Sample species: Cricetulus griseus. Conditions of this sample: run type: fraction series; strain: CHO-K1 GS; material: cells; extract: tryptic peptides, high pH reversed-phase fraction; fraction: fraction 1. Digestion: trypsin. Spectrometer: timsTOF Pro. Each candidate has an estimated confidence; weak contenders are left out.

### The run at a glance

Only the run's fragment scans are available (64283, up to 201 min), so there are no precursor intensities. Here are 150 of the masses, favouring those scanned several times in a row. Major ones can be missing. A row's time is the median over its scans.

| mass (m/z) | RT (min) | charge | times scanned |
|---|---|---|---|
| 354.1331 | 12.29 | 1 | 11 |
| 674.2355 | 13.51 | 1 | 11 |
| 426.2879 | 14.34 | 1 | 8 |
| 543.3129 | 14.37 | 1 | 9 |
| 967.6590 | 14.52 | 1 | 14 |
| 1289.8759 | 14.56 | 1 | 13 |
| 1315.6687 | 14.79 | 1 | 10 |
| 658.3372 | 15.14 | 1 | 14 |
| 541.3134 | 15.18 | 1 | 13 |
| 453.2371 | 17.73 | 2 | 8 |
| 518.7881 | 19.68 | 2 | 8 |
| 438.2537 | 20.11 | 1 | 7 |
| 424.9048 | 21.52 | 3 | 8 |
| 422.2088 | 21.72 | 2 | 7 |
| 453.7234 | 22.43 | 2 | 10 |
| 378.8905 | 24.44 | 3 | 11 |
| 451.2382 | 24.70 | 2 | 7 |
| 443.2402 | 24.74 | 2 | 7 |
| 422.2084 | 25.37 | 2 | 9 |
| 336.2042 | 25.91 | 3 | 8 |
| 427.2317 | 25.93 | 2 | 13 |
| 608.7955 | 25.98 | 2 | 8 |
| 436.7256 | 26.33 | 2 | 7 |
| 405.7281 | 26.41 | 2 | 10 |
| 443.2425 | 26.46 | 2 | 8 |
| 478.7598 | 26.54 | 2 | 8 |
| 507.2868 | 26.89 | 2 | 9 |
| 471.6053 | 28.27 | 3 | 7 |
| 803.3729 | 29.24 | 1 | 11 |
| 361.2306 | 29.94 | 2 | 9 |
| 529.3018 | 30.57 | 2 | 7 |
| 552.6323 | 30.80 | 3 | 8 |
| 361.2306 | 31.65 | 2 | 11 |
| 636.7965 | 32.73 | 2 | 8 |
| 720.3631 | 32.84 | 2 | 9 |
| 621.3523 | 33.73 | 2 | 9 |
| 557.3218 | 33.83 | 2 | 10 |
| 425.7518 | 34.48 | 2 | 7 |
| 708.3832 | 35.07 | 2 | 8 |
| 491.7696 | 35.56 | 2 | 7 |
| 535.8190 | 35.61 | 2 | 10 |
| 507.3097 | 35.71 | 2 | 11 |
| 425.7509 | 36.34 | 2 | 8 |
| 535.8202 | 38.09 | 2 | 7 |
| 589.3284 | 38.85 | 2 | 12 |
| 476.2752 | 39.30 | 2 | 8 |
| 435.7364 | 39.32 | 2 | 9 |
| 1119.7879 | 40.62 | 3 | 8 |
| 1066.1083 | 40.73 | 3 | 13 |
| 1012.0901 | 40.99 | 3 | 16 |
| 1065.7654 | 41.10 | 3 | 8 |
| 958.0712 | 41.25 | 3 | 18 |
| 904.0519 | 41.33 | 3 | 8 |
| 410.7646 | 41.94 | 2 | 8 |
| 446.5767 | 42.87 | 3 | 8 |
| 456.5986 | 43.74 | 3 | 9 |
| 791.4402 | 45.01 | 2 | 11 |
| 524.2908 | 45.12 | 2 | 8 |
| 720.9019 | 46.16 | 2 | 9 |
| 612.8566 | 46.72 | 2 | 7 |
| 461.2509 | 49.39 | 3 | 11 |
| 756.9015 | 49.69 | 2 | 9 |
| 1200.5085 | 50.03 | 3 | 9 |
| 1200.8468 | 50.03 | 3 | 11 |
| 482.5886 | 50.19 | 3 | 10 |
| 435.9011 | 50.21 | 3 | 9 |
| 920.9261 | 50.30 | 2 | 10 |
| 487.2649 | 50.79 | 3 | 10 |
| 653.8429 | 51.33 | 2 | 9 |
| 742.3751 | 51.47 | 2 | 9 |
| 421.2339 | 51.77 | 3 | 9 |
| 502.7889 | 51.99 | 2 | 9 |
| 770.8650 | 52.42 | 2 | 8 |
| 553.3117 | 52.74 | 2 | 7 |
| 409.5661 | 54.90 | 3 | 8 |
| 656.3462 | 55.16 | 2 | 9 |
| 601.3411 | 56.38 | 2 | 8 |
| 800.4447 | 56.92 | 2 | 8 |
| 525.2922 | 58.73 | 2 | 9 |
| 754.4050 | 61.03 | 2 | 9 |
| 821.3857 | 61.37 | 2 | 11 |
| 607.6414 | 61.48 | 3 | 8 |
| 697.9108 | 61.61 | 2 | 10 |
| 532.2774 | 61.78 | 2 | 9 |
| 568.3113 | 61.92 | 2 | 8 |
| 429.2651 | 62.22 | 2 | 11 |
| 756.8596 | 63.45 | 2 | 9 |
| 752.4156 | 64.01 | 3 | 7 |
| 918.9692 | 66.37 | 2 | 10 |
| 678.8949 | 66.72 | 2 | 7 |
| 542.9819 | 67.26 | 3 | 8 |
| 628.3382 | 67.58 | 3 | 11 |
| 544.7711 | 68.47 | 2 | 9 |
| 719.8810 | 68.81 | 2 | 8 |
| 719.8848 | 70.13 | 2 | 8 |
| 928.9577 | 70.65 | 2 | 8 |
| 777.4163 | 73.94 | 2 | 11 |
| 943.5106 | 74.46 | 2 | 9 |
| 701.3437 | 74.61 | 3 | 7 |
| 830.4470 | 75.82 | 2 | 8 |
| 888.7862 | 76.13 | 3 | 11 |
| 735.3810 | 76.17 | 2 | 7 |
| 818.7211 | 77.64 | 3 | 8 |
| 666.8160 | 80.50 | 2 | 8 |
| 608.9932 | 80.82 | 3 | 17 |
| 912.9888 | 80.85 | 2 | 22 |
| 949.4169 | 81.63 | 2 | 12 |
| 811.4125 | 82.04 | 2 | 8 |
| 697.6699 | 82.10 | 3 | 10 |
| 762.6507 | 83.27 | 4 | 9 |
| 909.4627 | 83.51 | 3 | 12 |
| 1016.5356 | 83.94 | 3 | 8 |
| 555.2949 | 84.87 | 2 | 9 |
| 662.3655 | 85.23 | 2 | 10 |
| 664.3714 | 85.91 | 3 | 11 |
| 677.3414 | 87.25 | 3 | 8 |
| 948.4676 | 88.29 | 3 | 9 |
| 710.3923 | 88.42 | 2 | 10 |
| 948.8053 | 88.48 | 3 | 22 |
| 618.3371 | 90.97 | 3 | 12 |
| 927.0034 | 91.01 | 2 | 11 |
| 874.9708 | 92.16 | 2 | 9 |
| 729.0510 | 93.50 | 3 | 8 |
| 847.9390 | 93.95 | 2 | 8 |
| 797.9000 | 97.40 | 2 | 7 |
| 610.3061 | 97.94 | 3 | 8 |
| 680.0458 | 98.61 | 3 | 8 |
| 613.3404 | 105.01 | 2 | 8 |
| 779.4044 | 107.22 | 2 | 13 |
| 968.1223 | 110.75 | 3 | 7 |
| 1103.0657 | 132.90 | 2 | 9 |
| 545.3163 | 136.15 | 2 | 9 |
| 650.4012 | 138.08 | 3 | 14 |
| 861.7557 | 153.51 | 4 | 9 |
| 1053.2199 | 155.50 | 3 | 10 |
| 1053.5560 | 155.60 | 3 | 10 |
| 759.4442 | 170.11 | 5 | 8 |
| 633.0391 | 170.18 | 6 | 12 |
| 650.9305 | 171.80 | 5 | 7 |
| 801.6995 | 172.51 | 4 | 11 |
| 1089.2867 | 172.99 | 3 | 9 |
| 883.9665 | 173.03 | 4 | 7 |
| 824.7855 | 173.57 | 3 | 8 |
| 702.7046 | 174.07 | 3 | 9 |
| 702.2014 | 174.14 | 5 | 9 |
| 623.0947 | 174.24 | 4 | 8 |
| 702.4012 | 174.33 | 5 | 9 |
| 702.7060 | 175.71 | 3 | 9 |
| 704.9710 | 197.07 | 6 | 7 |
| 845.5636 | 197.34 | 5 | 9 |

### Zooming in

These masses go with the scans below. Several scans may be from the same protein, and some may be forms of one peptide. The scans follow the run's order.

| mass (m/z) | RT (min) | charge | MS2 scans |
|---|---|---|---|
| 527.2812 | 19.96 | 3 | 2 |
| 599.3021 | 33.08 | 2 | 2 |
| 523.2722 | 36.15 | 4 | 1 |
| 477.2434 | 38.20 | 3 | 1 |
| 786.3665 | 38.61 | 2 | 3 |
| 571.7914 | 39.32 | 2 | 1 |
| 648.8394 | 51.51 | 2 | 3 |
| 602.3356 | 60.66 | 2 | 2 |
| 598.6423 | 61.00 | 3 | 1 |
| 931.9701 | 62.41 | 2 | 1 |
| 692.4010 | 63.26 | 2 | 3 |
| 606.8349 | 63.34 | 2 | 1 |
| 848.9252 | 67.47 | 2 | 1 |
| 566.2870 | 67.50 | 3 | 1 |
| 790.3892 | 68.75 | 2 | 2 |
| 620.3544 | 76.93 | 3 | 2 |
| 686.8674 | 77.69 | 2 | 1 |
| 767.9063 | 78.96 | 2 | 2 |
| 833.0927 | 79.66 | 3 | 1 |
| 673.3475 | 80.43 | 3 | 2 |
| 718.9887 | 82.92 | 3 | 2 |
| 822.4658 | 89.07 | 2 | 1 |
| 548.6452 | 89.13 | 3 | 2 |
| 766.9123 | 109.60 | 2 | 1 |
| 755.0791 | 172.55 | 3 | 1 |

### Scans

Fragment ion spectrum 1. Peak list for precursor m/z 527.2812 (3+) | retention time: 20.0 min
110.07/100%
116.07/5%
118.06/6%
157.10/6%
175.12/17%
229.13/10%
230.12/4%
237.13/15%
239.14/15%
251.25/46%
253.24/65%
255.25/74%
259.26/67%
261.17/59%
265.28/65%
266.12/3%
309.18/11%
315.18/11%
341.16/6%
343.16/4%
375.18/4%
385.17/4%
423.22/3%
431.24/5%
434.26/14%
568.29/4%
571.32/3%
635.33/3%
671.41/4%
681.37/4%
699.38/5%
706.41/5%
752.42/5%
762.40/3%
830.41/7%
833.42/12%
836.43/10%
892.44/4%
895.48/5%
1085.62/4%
Best candidate: [+304.2071]-EHQEALHQQR (99%)
Peak labels:
m/z 110.07: H immonium
m/z 175.12: y1
m/z 434.26: b1
m/z 431.24: y3
m/z 752.42: y6
m/z 699.38: b3
m/z 681.37: y5
m/z 568.29: y4
m/z 571.32: b2

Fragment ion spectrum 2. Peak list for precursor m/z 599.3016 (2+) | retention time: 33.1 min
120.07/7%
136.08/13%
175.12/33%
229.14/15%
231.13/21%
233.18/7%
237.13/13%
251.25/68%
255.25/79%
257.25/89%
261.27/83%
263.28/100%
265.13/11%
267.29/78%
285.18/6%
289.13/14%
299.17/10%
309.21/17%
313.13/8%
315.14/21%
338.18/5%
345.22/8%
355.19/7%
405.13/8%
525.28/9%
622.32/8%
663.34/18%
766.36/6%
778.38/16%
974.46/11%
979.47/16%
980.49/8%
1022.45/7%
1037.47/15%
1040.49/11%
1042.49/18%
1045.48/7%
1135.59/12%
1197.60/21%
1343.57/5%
Best candidate: [+304.2071]-DDSSGSIGR (80%)
Peak labels:
m/z 175.12: y1
m/z 1197.60: precursor
m/z 663.34: y7
m/z 778.38: y8
m/z 345.22: y3
m/z 766.36: b5

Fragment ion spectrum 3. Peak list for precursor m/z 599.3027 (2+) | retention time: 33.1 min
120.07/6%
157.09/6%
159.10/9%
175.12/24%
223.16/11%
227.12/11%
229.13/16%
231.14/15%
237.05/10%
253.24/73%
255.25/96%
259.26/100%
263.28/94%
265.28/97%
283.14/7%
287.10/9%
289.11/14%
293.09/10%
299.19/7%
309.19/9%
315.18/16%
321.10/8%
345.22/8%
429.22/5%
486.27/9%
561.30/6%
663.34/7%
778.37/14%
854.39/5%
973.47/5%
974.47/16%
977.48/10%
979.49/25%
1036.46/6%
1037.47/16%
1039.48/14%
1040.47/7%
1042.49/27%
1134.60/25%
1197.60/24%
Best candidate: [+304.2071]-DDSSGSIGR (75%)
Peak labels:
m/z 1197.60: precursor
m/z 175.12: y1
m/z 778.37: y8
m/z 345.22: y3
m/z 663.34: y7

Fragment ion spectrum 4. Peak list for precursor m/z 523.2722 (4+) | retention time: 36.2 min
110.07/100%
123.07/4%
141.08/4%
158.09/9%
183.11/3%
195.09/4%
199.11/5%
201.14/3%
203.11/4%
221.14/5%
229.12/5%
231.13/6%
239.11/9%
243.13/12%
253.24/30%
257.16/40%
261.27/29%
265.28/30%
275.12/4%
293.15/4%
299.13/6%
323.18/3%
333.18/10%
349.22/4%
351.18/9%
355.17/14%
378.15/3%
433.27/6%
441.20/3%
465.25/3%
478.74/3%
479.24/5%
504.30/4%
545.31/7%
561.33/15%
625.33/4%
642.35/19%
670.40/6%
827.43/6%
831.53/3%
Best candidate: [+304.2071]-QAGHEEVQQHPEQLR (99%)
Peak labels:
m/z 110.07: H immonium
m/z 642.35: y5
m/z 561.33: b3
m/z 158.09: y1-NH3
m/z 545.31: y4
m/z 433.27: b1
m/z 827.43: b5
m/z 504.30: b2
m/z 625.33: y5-NH3
m/z 478.74: b6++

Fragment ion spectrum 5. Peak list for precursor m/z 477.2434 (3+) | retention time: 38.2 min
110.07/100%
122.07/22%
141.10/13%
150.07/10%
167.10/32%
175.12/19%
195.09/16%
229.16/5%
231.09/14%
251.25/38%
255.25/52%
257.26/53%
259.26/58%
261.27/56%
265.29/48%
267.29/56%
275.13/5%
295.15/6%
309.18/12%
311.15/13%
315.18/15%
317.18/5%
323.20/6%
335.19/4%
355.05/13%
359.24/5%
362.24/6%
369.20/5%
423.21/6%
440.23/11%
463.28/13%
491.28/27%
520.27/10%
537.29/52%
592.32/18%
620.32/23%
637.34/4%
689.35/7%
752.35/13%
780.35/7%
Best candidate: [+304.2071]-GEEC[+57.0215]IPAGHR (99%)
Peak labels:
m/z 110.07: H immonium
m/z 537.29: y5
m/z 491.28: b2
m/z 620.32: b3
m/z 175.12: y1
m/z 592.32: a3
m/z 752.35: a4
m/z 463.28: a2
m/z 440.23: y4
m/z 780.35: b4
m/z 295.15: y2-NH3
m/z 423.21: y4-NH3
m/z 362.24: b1
m/z 369.20: y3

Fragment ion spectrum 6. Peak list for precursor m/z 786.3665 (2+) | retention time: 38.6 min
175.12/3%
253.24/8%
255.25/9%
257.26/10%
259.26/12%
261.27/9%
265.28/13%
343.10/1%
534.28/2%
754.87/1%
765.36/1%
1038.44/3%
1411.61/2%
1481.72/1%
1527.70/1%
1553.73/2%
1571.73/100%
Best candidate: [+304.2071]-NDGTESVC[+57.0215]TER (60%)
Peak labels:
m/z 1571.73: precursor
m/z 1038.44: y9
m/z 175.12: y1
m/z 534.28: b2

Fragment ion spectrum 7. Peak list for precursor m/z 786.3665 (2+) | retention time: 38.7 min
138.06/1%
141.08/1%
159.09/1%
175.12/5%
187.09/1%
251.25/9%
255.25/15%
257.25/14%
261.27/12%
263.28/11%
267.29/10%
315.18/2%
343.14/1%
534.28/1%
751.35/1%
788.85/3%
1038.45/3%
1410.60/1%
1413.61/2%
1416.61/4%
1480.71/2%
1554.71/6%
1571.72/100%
Best candidate: [+304.2071]-NDGTESVC[+57.0215]TER (90%)
Peak labels:
m/z 1571.72: precursor
m/z 175.12: y1
m/z 1038.45: y9
m/z 534.28: b2
m/z 751.35: y6

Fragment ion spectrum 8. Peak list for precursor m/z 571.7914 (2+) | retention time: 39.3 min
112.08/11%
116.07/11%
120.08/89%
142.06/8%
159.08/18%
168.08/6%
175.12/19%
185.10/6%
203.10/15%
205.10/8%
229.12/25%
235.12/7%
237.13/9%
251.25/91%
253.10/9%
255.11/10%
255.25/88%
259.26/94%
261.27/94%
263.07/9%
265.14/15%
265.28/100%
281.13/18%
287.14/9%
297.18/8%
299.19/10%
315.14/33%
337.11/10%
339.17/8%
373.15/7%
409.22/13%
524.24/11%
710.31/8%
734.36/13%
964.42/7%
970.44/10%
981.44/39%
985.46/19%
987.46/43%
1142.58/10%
Best candidate: [+304.2071]-QGEDFSR (95%)
Peak labels:
m/z 120.08: F immonium
m/z 175.12: y1
m/z 409.22: y3
m/z 734.36: b4
m/z 524.24: y4
m/z 112.08: R-NH3 immonium
m/z 1142.58: precursor
m/z 710.31: y6

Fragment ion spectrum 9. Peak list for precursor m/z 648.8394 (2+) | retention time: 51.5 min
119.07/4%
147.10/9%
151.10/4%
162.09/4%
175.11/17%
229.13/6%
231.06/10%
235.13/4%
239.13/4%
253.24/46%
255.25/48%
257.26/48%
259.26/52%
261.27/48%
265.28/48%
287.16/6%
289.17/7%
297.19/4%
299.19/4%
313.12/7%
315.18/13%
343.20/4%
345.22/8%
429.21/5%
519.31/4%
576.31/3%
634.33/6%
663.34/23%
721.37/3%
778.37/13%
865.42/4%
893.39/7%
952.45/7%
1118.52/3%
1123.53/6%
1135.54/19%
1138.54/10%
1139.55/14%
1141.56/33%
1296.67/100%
Best candidate: [+304.2071]-VDDSSGSIGR (90%)
Peak labels:
m/z 1296.67: precursor
m/z 663.34: y7
m/z 778.37: y8
m/z 952.45: b7
m/z 893.39: y9
m/z 634.33: b3
m/z 519.31: b2
m/z 865.42: b6
m/z 721.37: b4
m/z 576.31: y6

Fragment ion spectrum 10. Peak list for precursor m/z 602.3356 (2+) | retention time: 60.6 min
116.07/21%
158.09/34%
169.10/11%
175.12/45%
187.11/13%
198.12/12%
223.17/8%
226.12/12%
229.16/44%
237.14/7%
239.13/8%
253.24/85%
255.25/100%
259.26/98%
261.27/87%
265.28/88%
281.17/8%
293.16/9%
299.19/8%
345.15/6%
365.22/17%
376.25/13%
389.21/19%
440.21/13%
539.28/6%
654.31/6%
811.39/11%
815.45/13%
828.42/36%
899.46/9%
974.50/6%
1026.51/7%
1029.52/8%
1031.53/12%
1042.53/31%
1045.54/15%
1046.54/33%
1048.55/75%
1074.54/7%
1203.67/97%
Best candidate: [+304.2071]-APQVDVDR (90%)
Peak labels:
m/z 1203.67: precursor
m/z 175.12: y1
m/z 828.42: y7
m/z 389.21: y3
m/z 376.25: b1
m/z 815.45: b5
m/z 811.39: y7-NH3

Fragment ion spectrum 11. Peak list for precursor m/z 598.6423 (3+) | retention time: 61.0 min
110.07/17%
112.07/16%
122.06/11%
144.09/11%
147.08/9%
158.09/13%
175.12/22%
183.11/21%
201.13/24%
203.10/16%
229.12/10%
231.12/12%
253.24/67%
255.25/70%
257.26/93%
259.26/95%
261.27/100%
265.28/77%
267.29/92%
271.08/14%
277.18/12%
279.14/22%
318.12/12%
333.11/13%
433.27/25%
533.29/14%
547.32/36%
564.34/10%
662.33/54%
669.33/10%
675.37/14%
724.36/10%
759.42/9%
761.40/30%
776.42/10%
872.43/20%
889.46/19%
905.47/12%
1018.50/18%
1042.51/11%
Best candidate: [+304.2071]-QNQTEQVEVVC[+57.0215]R (99%)
Peak labels:
m/z 662.33: y5
m/z 547.32: b2
m/z 761.40: y6
m/z 433.27: b1
m/z 175.12: y1
m/z 872.43: y7-NH3
m/z 889.46: y7
m/z 1018.50: y8
m/z 533.29: y4
m/z 675.37: b3
m/z 158.09: y1-NH3
m/z 318.12: y2-NH3
m/z 905.47: b5
m/z 776.42: b4

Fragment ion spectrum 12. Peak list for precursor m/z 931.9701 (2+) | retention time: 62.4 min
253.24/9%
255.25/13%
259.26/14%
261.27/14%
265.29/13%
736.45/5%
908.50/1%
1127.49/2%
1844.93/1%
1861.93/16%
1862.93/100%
Best candidate: [+304.2071]-TSSEMDGDPSTK[+304.2071] (60%)
Peak labels:
m/z 1862.93: precursor
m/z 736.45: y4
m/z 1127.49: b8
m/z 908.50: y6

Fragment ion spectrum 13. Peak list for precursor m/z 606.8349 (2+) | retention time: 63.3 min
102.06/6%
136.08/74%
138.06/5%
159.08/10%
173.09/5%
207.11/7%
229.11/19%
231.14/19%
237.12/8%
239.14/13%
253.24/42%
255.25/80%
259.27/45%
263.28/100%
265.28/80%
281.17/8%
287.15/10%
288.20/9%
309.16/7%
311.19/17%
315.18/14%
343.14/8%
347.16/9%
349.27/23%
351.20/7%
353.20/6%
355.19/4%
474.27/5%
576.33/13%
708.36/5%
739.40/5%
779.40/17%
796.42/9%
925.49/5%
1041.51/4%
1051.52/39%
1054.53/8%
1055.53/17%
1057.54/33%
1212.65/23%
Best candidate: [+304.2071]-EAAYGELR (85%)
Peak labels:
m/z 136.08: Y immonium
m/z 1212.65: precursor
m/z 779.40: y7
m/z 576.33: b3
m/z 796.42: b5
m/z 288.20: y2
m/z 708.36: y6
m/z 474.27: y4
m/z 739.40: b4

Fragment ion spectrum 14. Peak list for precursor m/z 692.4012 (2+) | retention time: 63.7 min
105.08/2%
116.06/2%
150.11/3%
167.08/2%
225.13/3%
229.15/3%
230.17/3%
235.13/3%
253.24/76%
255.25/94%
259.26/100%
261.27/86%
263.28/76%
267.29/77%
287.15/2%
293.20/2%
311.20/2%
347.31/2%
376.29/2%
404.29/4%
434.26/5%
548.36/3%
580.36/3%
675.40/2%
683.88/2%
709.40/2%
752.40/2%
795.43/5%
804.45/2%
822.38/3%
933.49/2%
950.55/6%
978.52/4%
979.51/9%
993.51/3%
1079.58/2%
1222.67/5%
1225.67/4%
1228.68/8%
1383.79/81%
Best candidate: [+304.2071]-EIAGEEK[+304.2071] (80%); [+304.2071]-LAEGEEK[+304.2071] (5%)
Peak labels, taking the likeliest candidate:
m/z 1383.79: precursor
m/z 950.55: y6
m/z 434.26: b1
m/z 580.36: y2
m/z 675.40: b4
m/z 709.40: y3
m/z 933.49: b6
m/z 804.45: b5
m/z 683.88: precursor-NH3++

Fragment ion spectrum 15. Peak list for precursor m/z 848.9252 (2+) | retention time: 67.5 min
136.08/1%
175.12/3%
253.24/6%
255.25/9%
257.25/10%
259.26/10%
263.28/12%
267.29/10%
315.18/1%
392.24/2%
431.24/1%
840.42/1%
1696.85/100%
Best candidate: [+304.2071]-SPYEEQLDQQR (90%)
Peak labels:
m/z 1696.85: precursor
m/z 175.12: y1
m/z 392.24: b1
m/z 136.08: Y immonium
m/z 840.42: precursor-NH3++
m/z 431.24: y3

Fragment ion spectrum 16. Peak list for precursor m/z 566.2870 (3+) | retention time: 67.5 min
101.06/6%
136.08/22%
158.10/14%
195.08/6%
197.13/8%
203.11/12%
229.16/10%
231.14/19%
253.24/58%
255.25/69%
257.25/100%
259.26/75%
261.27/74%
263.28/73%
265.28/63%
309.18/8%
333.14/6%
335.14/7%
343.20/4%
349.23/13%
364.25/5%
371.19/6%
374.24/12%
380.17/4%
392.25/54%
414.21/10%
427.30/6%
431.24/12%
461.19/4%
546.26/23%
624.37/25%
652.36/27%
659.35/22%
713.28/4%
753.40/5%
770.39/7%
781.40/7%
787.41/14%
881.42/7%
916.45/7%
Best candidate: [+304.2071]-SPYEEQLDQQR (99%)
Peak labels:
m/z 392.25: b1
m/z 652.36: b3
m/z 624.37: a3
m/z 546.26: y4
m/z 136.08: Y immonium
m/z 659.35: y5
m/z 158.10: y1-NH3
m/z 787.41: y6
m/z 431.24: y3
m/z 414.21: y3-NH3
m/z 916.45: y7
m/z 781.40: b4
m/z 371.19: int EQL
m/z 364.25: a1

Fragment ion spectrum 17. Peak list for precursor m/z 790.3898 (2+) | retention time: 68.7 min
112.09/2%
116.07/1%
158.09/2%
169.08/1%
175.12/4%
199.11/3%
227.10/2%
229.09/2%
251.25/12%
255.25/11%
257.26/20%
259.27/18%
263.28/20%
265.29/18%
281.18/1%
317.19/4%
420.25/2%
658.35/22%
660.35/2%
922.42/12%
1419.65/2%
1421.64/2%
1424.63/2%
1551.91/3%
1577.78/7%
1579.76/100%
Best candidate: [+304.2071]-DC[+57.0215]GLGDPEVASR (60%)
Peak labels:
m/z 1579.76: precursor
m/z 658.35: y6
m/z 922.42: b6
m/z 420.25: b1
m/z 158.09: y1-NH3

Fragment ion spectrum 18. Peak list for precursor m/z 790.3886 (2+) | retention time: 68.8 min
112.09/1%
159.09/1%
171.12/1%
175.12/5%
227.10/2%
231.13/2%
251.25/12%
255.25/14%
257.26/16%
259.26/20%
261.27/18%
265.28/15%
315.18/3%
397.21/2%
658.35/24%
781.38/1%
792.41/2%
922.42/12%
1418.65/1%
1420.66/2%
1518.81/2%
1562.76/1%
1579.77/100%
Best candidate: [+304.2071]-DC[+57.0215]GLGDPEVASR (60%)
Peak labels:
m/z 1579.77: precursor
m/z 658.35: y6
m/z 922.42: b6
m/z 175.12: y1
m/z 315.18: y3-H2O
m/z 781.38: precursor-H2O++

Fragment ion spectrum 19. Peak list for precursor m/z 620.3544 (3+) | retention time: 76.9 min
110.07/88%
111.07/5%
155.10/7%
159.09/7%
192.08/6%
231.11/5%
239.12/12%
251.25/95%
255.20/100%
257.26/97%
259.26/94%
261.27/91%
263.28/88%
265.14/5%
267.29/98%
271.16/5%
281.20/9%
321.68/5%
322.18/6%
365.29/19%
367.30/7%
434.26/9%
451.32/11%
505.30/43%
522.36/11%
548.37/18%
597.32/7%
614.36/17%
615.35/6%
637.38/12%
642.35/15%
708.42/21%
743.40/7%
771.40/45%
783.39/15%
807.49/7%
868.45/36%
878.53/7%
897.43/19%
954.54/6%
Best candidate: [+304.2071]-EAHEPLAVADAK[+304.2071] (99%)
Peak labels:
m/z 110.07: H immonium
m/z 771.40: b4
m/z 505.30: b2
m/z 868.45: b5
m/z 708.42: y4
m/z 614.36: precursor-H2O+++
m/z 642.35: b3
m/z 637.38: y3
m/z 451.32: y1
m/z 522.36: y2
m/z 434.26: b1
m/z 743.40: a4
m/z 807.49: y5
m/z 878.53: y6
m/z 321.68: b3++

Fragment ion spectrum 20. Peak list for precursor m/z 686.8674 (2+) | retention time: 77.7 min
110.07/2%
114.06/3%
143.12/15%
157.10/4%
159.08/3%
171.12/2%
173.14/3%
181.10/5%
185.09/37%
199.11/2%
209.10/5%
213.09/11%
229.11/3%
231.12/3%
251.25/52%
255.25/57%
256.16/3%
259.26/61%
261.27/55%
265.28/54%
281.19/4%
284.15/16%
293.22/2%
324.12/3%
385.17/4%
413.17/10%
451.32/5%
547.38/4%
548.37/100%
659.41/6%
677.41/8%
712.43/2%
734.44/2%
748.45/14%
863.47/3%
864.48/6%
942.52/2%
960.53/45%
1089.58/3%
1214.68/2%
Best candidate: [+42.0106]-AAVEPDAEPK[+304.2071] (99%)
Peak labels:
m/z 548.37: y2
m/z 960.53: y6
m/z 185.09: b2
m/z 748.45: y4
m/z 413.17: int EPDA
m/z 677.41: y3
m/z 659.41: y3-H2O
m/z 451.32: y1
m/z 157.10: a2
m/z 114.06: b1
m/z 1089.58: y7
m/z 863.47: y5
m/z 942.52: y6-H2O

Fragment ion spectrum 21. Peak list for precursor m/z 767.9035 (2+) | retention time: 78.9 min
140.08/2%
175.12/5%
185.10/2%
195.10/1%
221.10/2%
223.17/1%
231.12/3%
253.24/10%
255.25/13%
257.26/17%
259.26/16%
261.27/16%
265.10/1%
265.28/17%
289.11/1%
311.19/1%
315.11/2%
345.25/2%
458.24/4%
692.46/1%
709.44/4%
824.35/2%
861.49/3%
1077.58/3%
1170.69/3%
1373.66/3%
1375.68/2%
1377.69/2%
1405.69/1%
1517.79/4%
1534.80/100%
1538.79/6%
Best candidate: [+304.2071]-SLLNETDGEPR (90%)
Peak labels:
m/z 1534.80: precursor
m/z 175.12: y1
m/z 458.24: y4
m/z 1077.58: b7
m/z 861.49: b5

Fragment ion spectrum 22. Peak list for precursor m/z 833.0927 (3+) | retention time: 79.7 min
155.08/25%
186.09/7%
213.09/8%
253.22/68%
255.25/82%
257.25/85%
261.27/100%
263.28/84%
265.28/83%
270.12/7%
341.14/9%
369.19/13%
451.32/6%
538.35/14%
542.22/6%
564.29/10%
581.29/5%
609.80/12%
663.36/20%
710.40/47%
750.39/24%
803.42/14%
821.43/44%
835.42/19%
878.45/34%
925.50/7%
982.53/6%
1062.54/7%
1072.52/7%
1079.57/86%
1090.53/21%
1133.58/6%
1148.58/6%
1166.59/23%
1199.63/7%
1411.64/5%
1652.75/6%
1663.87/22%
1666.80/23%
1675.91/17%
Best candidate: [+304.2071]-SGDVSAGPDAGLSPGSQGDSK[+304.2071] (99%)
Peak labels:
m/z 1079.57: y8
m/z 710.40: y4
m/z 821.43: b6
m/z 878.45: b7
m/z 750.39: b5
m/z 1166.59: y9
m/z 1090.53: b9
m/z 663.36: b4
m/z 538.35: y2
m/z 803.42: b6-H2O
m/z 564.29: b3
m/z 341.14: int AGPD
m/z 1072.52: b9-H2O
m/z 925.50: y6
m/z 1062.54: y8-NH3
m/z 451.32: y1
m/z 1148.58: y9-H2O
m/z 542.22: int PGSQGD

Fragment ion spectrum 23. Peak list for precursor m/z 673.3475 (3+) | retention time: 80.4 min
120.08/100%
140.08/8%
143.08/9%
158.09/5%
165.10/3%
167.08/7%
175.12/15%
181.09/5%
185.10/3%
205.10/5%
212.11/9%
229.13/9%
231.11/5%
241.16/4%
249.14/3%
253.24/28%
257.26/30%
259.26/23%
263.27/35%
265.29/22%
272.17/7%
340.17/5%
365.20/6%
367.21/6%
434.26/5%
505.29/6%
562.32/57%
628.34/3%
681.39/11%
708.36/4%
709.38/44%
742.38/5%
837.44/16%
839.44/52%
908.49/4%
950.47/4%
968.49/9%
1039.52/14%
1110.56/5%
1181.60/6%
Best candidate: [+304.2071]-EAGFQAAAEPNQVEPR (99%)
Peak labels:
m/z 120.08: F immonium
m/z 562.32: b3
m/z 839.44: y7
m/z 709.38: b4
m/z 837.44: b5
m/z 175.12: y1
m/z 1039.52: y9
m/z 681.39: a4
m/z 968.49: y8
m/z 143.08: int AA
m/z 272.17: y2
m/z 1181.60: y11
m/z 505.29: b2
m/z 340.17: int PNQ
m/z 1110.56: y10
m/z 205.10: int GF
m/z 434.26: b1
m/z 742.38: y6
m/z 908.49: b6
m/z 950.47: y8-H2O
m/z 628.34: y5

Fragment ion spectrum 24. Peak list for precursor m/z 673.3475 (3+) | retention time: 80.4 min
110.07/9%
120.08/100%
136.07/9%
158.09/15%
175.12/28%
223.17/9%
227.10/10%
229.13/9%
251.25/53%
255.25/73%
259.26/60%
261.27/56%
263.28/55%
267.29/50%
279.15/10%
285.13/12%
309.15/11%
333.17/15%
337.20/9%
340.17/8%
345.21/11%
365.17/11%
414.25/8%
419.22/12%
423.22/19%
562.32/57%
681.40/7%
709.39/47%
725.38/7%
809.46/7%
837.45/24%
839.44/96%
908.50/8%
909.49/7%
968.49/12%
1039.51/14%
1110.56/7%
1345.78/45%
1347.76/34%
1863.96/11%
The same precursor as scan 23 and at about the same time. The peaks in common include that scan's b4, b5, b6, y1, y7, y8, y9 and y10.
Best candidate: [+304.2071]-EAGFQAAAEPNQVEPR (99%)
Peak labels:
m/z 120.08: F immonium
m/z 839.44: y7
m/z 562.32: b3
m/z 709.39: b4
m/z 175.12: y1
m/z 837.45: b5
m/z 158.09: y1-NH3
m/z 1039.51: y9
m/z 968.49: y8
m/z 908.50: b6
m/z 1110.56: y10
m/z 809.46: a5

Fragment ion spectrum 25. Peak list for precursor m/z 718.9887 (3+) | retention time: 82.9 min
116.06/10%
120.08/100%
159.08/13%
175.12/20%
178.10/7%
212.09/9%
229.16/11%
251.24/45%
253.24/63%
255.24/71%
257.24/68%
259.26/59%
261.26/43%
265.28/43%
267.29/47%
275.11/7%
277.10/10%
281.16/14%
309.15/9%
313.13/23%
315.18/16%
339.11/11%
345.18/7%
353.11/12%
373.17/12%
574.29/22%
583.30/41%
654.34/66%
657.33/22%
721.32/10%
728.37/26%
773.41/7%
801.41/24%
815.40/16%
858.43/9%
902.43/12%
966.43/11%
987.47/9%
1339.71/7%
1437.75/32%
Best candidate: [+304.2071]-YDAFGEDSSSAM[+15.9949]GVENR (99%)
Peak labels:
m/z 120.08: F immonium
m/z 654.34: b3
m/z 583.30: b2
m/z 728.37: y7-CH4SO
m/z 801.41: b4
m/z 574.29: y5
m/z 657.33: y6-CH4SO
m/z 175.12: y1
m/z 815.40: y8-CH4SO
m/z 902.43: y9-CH4SO
m/z 966.43: y9
m/z 721.32: y6
m/z 858.43: b5
m/z 987.47: b6
m/z 773.41: a4

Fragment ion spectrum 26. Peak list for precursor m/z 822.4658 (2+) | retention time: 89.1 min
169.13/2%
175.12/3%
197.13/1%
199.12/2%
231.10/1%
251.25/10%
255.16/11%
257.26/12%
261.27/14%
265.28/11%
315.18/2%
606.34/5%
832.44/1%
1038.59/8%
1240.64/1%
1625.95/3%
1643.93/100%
Best candidate: [+304.2071]-VSDPEVVATPVAR (90%)
Peak labels:
m/z 1643.93: precursor
m/z 1038.59: y10
m/z 606.34: b3
m/z 175.12: y1
m/z 1240.64: y12
m/z 832.44: b5

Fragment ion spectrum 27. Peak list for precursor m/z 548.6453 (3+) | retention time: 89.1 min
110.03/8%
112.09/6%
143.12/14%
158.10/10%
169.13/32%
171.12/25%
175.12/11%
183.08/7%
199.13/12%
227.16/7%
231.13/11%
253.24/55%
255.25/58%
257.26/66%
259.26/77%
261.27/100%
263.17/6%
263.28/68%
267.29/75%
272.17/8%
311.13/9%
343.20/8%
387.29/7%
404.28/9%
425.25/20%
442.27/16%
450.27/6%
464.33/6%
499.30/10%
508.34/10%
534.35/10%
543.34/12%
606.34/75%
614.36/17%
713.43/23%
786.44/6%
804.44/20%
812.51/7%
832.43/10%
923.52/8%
The same neutral mass as scan 26, in a different charge state and at about the same time. The peaks in common include that scan's b3, b5 and y1.
Best candidate: [+304.2071]-VSDPEVVATPVAR (99%)
Peak labels:
m/z 606.34: b3
m/z 713.43: y7
m/z 425.25: y4-NH3
m/z 614.36: y6
m/z 442.27: y4
m/z 543.34: y5
m/z 175.12: y1
m/z 832.43: b5
m/z 404.28: b1
m/z 923.52: y9-H2O
m/z 272.17: y5++
m/z 812.51: y8

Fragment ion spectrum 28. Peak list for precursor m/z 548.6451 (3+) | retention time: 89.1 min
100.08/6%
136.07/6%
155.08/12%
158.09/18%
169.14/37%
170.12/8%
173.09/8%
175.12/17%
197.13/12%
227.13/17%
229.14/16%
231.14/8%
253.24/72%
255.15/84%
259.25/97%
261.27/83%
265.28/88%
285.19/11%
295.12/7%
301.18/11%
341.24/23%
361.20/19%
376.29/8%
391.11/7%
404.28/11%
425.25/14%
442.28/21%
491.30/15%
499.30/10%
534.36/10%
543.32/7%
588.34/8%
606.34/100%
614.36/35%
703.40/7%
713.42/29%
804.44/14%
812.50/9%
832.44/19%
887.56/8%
Same precursor as scan 27 and at about the same time. Shared peaks include that scan's b1, b3, b5, y4, y5, y6, y7 and y8.
Best candidate: [+304.2071]-VSDPEVVATPVAR (99%)
Peak labels:
m/z 606.34: b3
m/z 614.36: y6
m/z 713.42: y7
m/z 442.28: y4
m/z 832.44: b5
m/z 158.09: y1-NH3
m/z 804.44: a5
m/z 425.25: y4-NH3
m/z 404.28: b1
m/z 812.50: y8
m/z 376.29: a1
m/z 588.34: b3-H2O
m/z 703.40: b4
m/z 543.32: y5

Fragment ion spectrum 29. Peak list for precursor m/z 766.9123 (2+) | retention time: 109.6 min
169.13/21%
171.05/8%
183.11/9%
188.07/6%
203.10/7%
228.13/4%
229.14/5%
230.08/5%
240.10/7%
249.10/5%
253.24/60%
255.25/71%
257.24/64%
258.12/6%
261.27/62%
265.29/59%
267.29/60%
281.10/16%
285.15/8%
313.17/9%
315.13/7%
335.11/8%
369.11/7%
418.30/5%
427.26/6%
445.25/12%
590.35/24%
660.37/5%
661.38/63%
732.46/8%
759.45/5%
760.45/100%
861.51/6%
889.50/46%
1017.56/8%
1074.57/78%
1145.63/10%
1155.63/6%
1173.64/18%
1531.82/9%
Best candidate: [+304.2071]-LGDAVEQGVINN (99%)
Peak labels:
m/z 760.45: b5
m/z 1074.57: b8
m/z 661.38: b4
m/z 889.50: b6
m/z 590.35: b3
m/z 1173.64: b9
m/z 285.15: int QGV
m/z 1017.56: b7
m/z 732.46: a5
m/z 315.13: int EQG
m/z 1155.63: b9-H2O
m/z 861.51: a6
m/z 418.30: b1
m/z 230.08: y2-NH3

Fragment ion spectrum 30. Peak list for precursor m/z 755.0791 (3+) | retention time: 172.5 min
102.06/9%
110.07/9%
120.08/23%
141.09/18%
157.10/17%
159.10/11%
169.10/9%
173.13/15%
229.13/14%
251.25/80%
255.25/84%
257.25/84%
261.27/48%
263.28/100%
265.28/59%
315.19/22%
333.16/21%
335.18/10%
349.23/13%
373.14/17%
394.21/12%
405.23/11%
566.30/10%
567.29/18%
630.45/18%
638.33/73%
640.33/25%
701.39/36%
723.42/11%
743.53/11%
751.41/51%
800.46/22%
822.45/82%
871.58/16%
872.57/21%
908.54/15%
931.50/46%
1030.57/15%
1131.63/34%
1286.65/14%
Best candidate: [+304.2071]-MMAIAPNVTVMVGELVGAR (99%)
Peak labels:
m/z 822.45: b5
m/z 638.33: b3
m/z 751.41: b4
m/z 931.50: y9
m/z 701.39: y7
m/z 1131.63: y11
m/z 800.46: y8
m/z 567.29: b2
m/z 1030.57: y10
m/z 723.42: a4

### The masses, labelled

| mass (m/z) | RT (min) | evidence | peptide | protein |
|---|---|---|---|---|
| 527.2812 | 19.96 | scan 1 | [+304.2071]-EHQEALHQQR | Golim4 |
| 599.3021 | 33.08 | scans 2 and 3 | [+304.2071]-DDSSGSIGR (uncertain) | Gars1, if the peptide is right |
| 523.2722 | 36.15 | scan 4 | [+304.2071]-QAGHEEVQQHPEQLR | Golim4 |
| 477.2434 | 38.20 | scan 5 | [+304.2071]-GEEC[+57.0215]IPAGHR | 28S ribosomal protein S30 (A0A061IG64) |
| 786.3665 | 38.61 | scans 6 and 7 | [+304.2071]-NDGTESVC[+57.0215]TER | Gtf3c5 |
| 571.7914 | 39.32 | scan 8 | [+304.2071]-QGEDFSR | Golim4 |
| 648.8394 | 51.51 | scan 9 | [+304.2071]-VDDSSGSIGR | Gars1 |
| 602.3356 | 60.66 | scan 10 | [+304.2071]-APQVDVDR | Gars1 |
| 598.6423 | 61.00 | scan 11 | [+304.2071]-QNQTEQVEVVC[+57.0215]R | 28S ribosomal protein S30 (A0A061IG64) |
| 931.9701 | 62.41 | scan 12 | [+304.2071]-TSSEMDGDPSTK[+304.2071] (uncertain) | Vesicle transport protein USE1 (A0A061IMH7), if the peptide is right |
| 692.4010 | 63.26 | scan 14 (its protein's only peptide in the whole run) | [+304.2071]-EIAGEEK[+304.2071] (uncertain) | Col6a6, if the peptide is right (rests on one peptide) |
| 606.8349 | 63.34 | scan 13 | [+304.2071]-EAAYGELR | Psme2 |
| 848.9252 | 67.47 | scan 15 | [+304.2071]-SPYEEQLDQQR | Golim4 |
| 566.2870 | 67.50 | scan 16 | [+304.2071]-SPYEEQLDQQR | Golim4 |
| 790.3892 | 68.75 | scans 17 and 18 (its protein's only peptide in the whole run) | [+304.2071]-DC[+57.0215]GLGDPEVASR (uncertain) | Ptcd1, if the peptide is right (rests on one peptide) |
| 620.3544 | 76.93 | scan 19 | [+304.2071]-EAHEPLAVADAK[+304.2071] | Nop58 |
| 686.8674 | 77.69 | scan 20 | [+42.0106]-AAVEPDAEPK[+304.2071] | Gtf3c5 |
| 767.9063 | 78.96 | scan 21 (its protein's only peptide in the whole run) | [+304.2071]-SLLNETDGEPR | Armt1 (rests on one peptide) |
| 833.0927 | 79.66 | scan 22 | [+304.2071]-SGDVSAGPDAGLSPGSQGDSK[+304.2071] | Vesicle transport protein USE1 (A0A061IMH7) |
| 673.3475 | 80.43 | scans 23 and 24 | [+304.2071]-EAGFQAAAEPNQVEPR | Golim4 |
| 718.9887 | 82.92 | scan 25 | [+304.2071]-YDAFGEDSSSAM[+15.9949]GVENR | Nop58 |
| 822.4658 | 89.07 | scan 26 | [+304.2071]-VSDPEVVATPVAR | 28S ribosomal protein S30 (A0A061IG64) |
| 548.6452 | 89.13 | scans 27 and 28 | [+304.2071]-VSDPEVVATPVAR | 28S ribosomal protein S30 (A0A061IG64) |
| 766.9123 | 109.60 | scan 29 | [+304.2071]-LGDAVEQGVINN | Gars1 |
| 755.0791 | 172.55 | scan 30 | [+304.2071]-MMAIAPNVTVMVGELVGAR | Nop58 |

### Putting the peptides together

- Scans 1, 4, 8, 15, 16, 23 and 24: 5 peptides of Golgi integral membrane protein 4 (Golim4, G3HQ97). These scans cover residues 142-148, 309-324, 400-410, 424-433 and 457-471 of its 687 residues.
- Scans 5, 11, 26, 27 and 28: 3 peptides of 28S ribosomal protein S30 (H671_2g6881, A0A061IG64). These scans cover residues 30-42, 204-213 and 305-316 of its 451 residues.
- Scans 7 and 20: 2 peptides of General transcription factor 3C polypeptide 5 isoform X5 (Gtf3c5, A0A9J7JMF5). These scans cover residues 2-11 and 446-456 of its 539 residues. Scan 6 may belong here too.
- Scans 9, 10 and 29: 3 peptides of Glycine--tRNA ligase (Gars1, A0A9J7JZ26). These scans cover residues 82-89, 388-399 and 643-652 of its 735 residues. Scans 2 and 3 may belong here too.
- Scans 19, 25 and 30: 3 peptides of Nucleolar protein 58 (Nop58, A0A8C2MFF6). These scans cover residues 82-93, 279-297 and 372-388 of its 538 residues.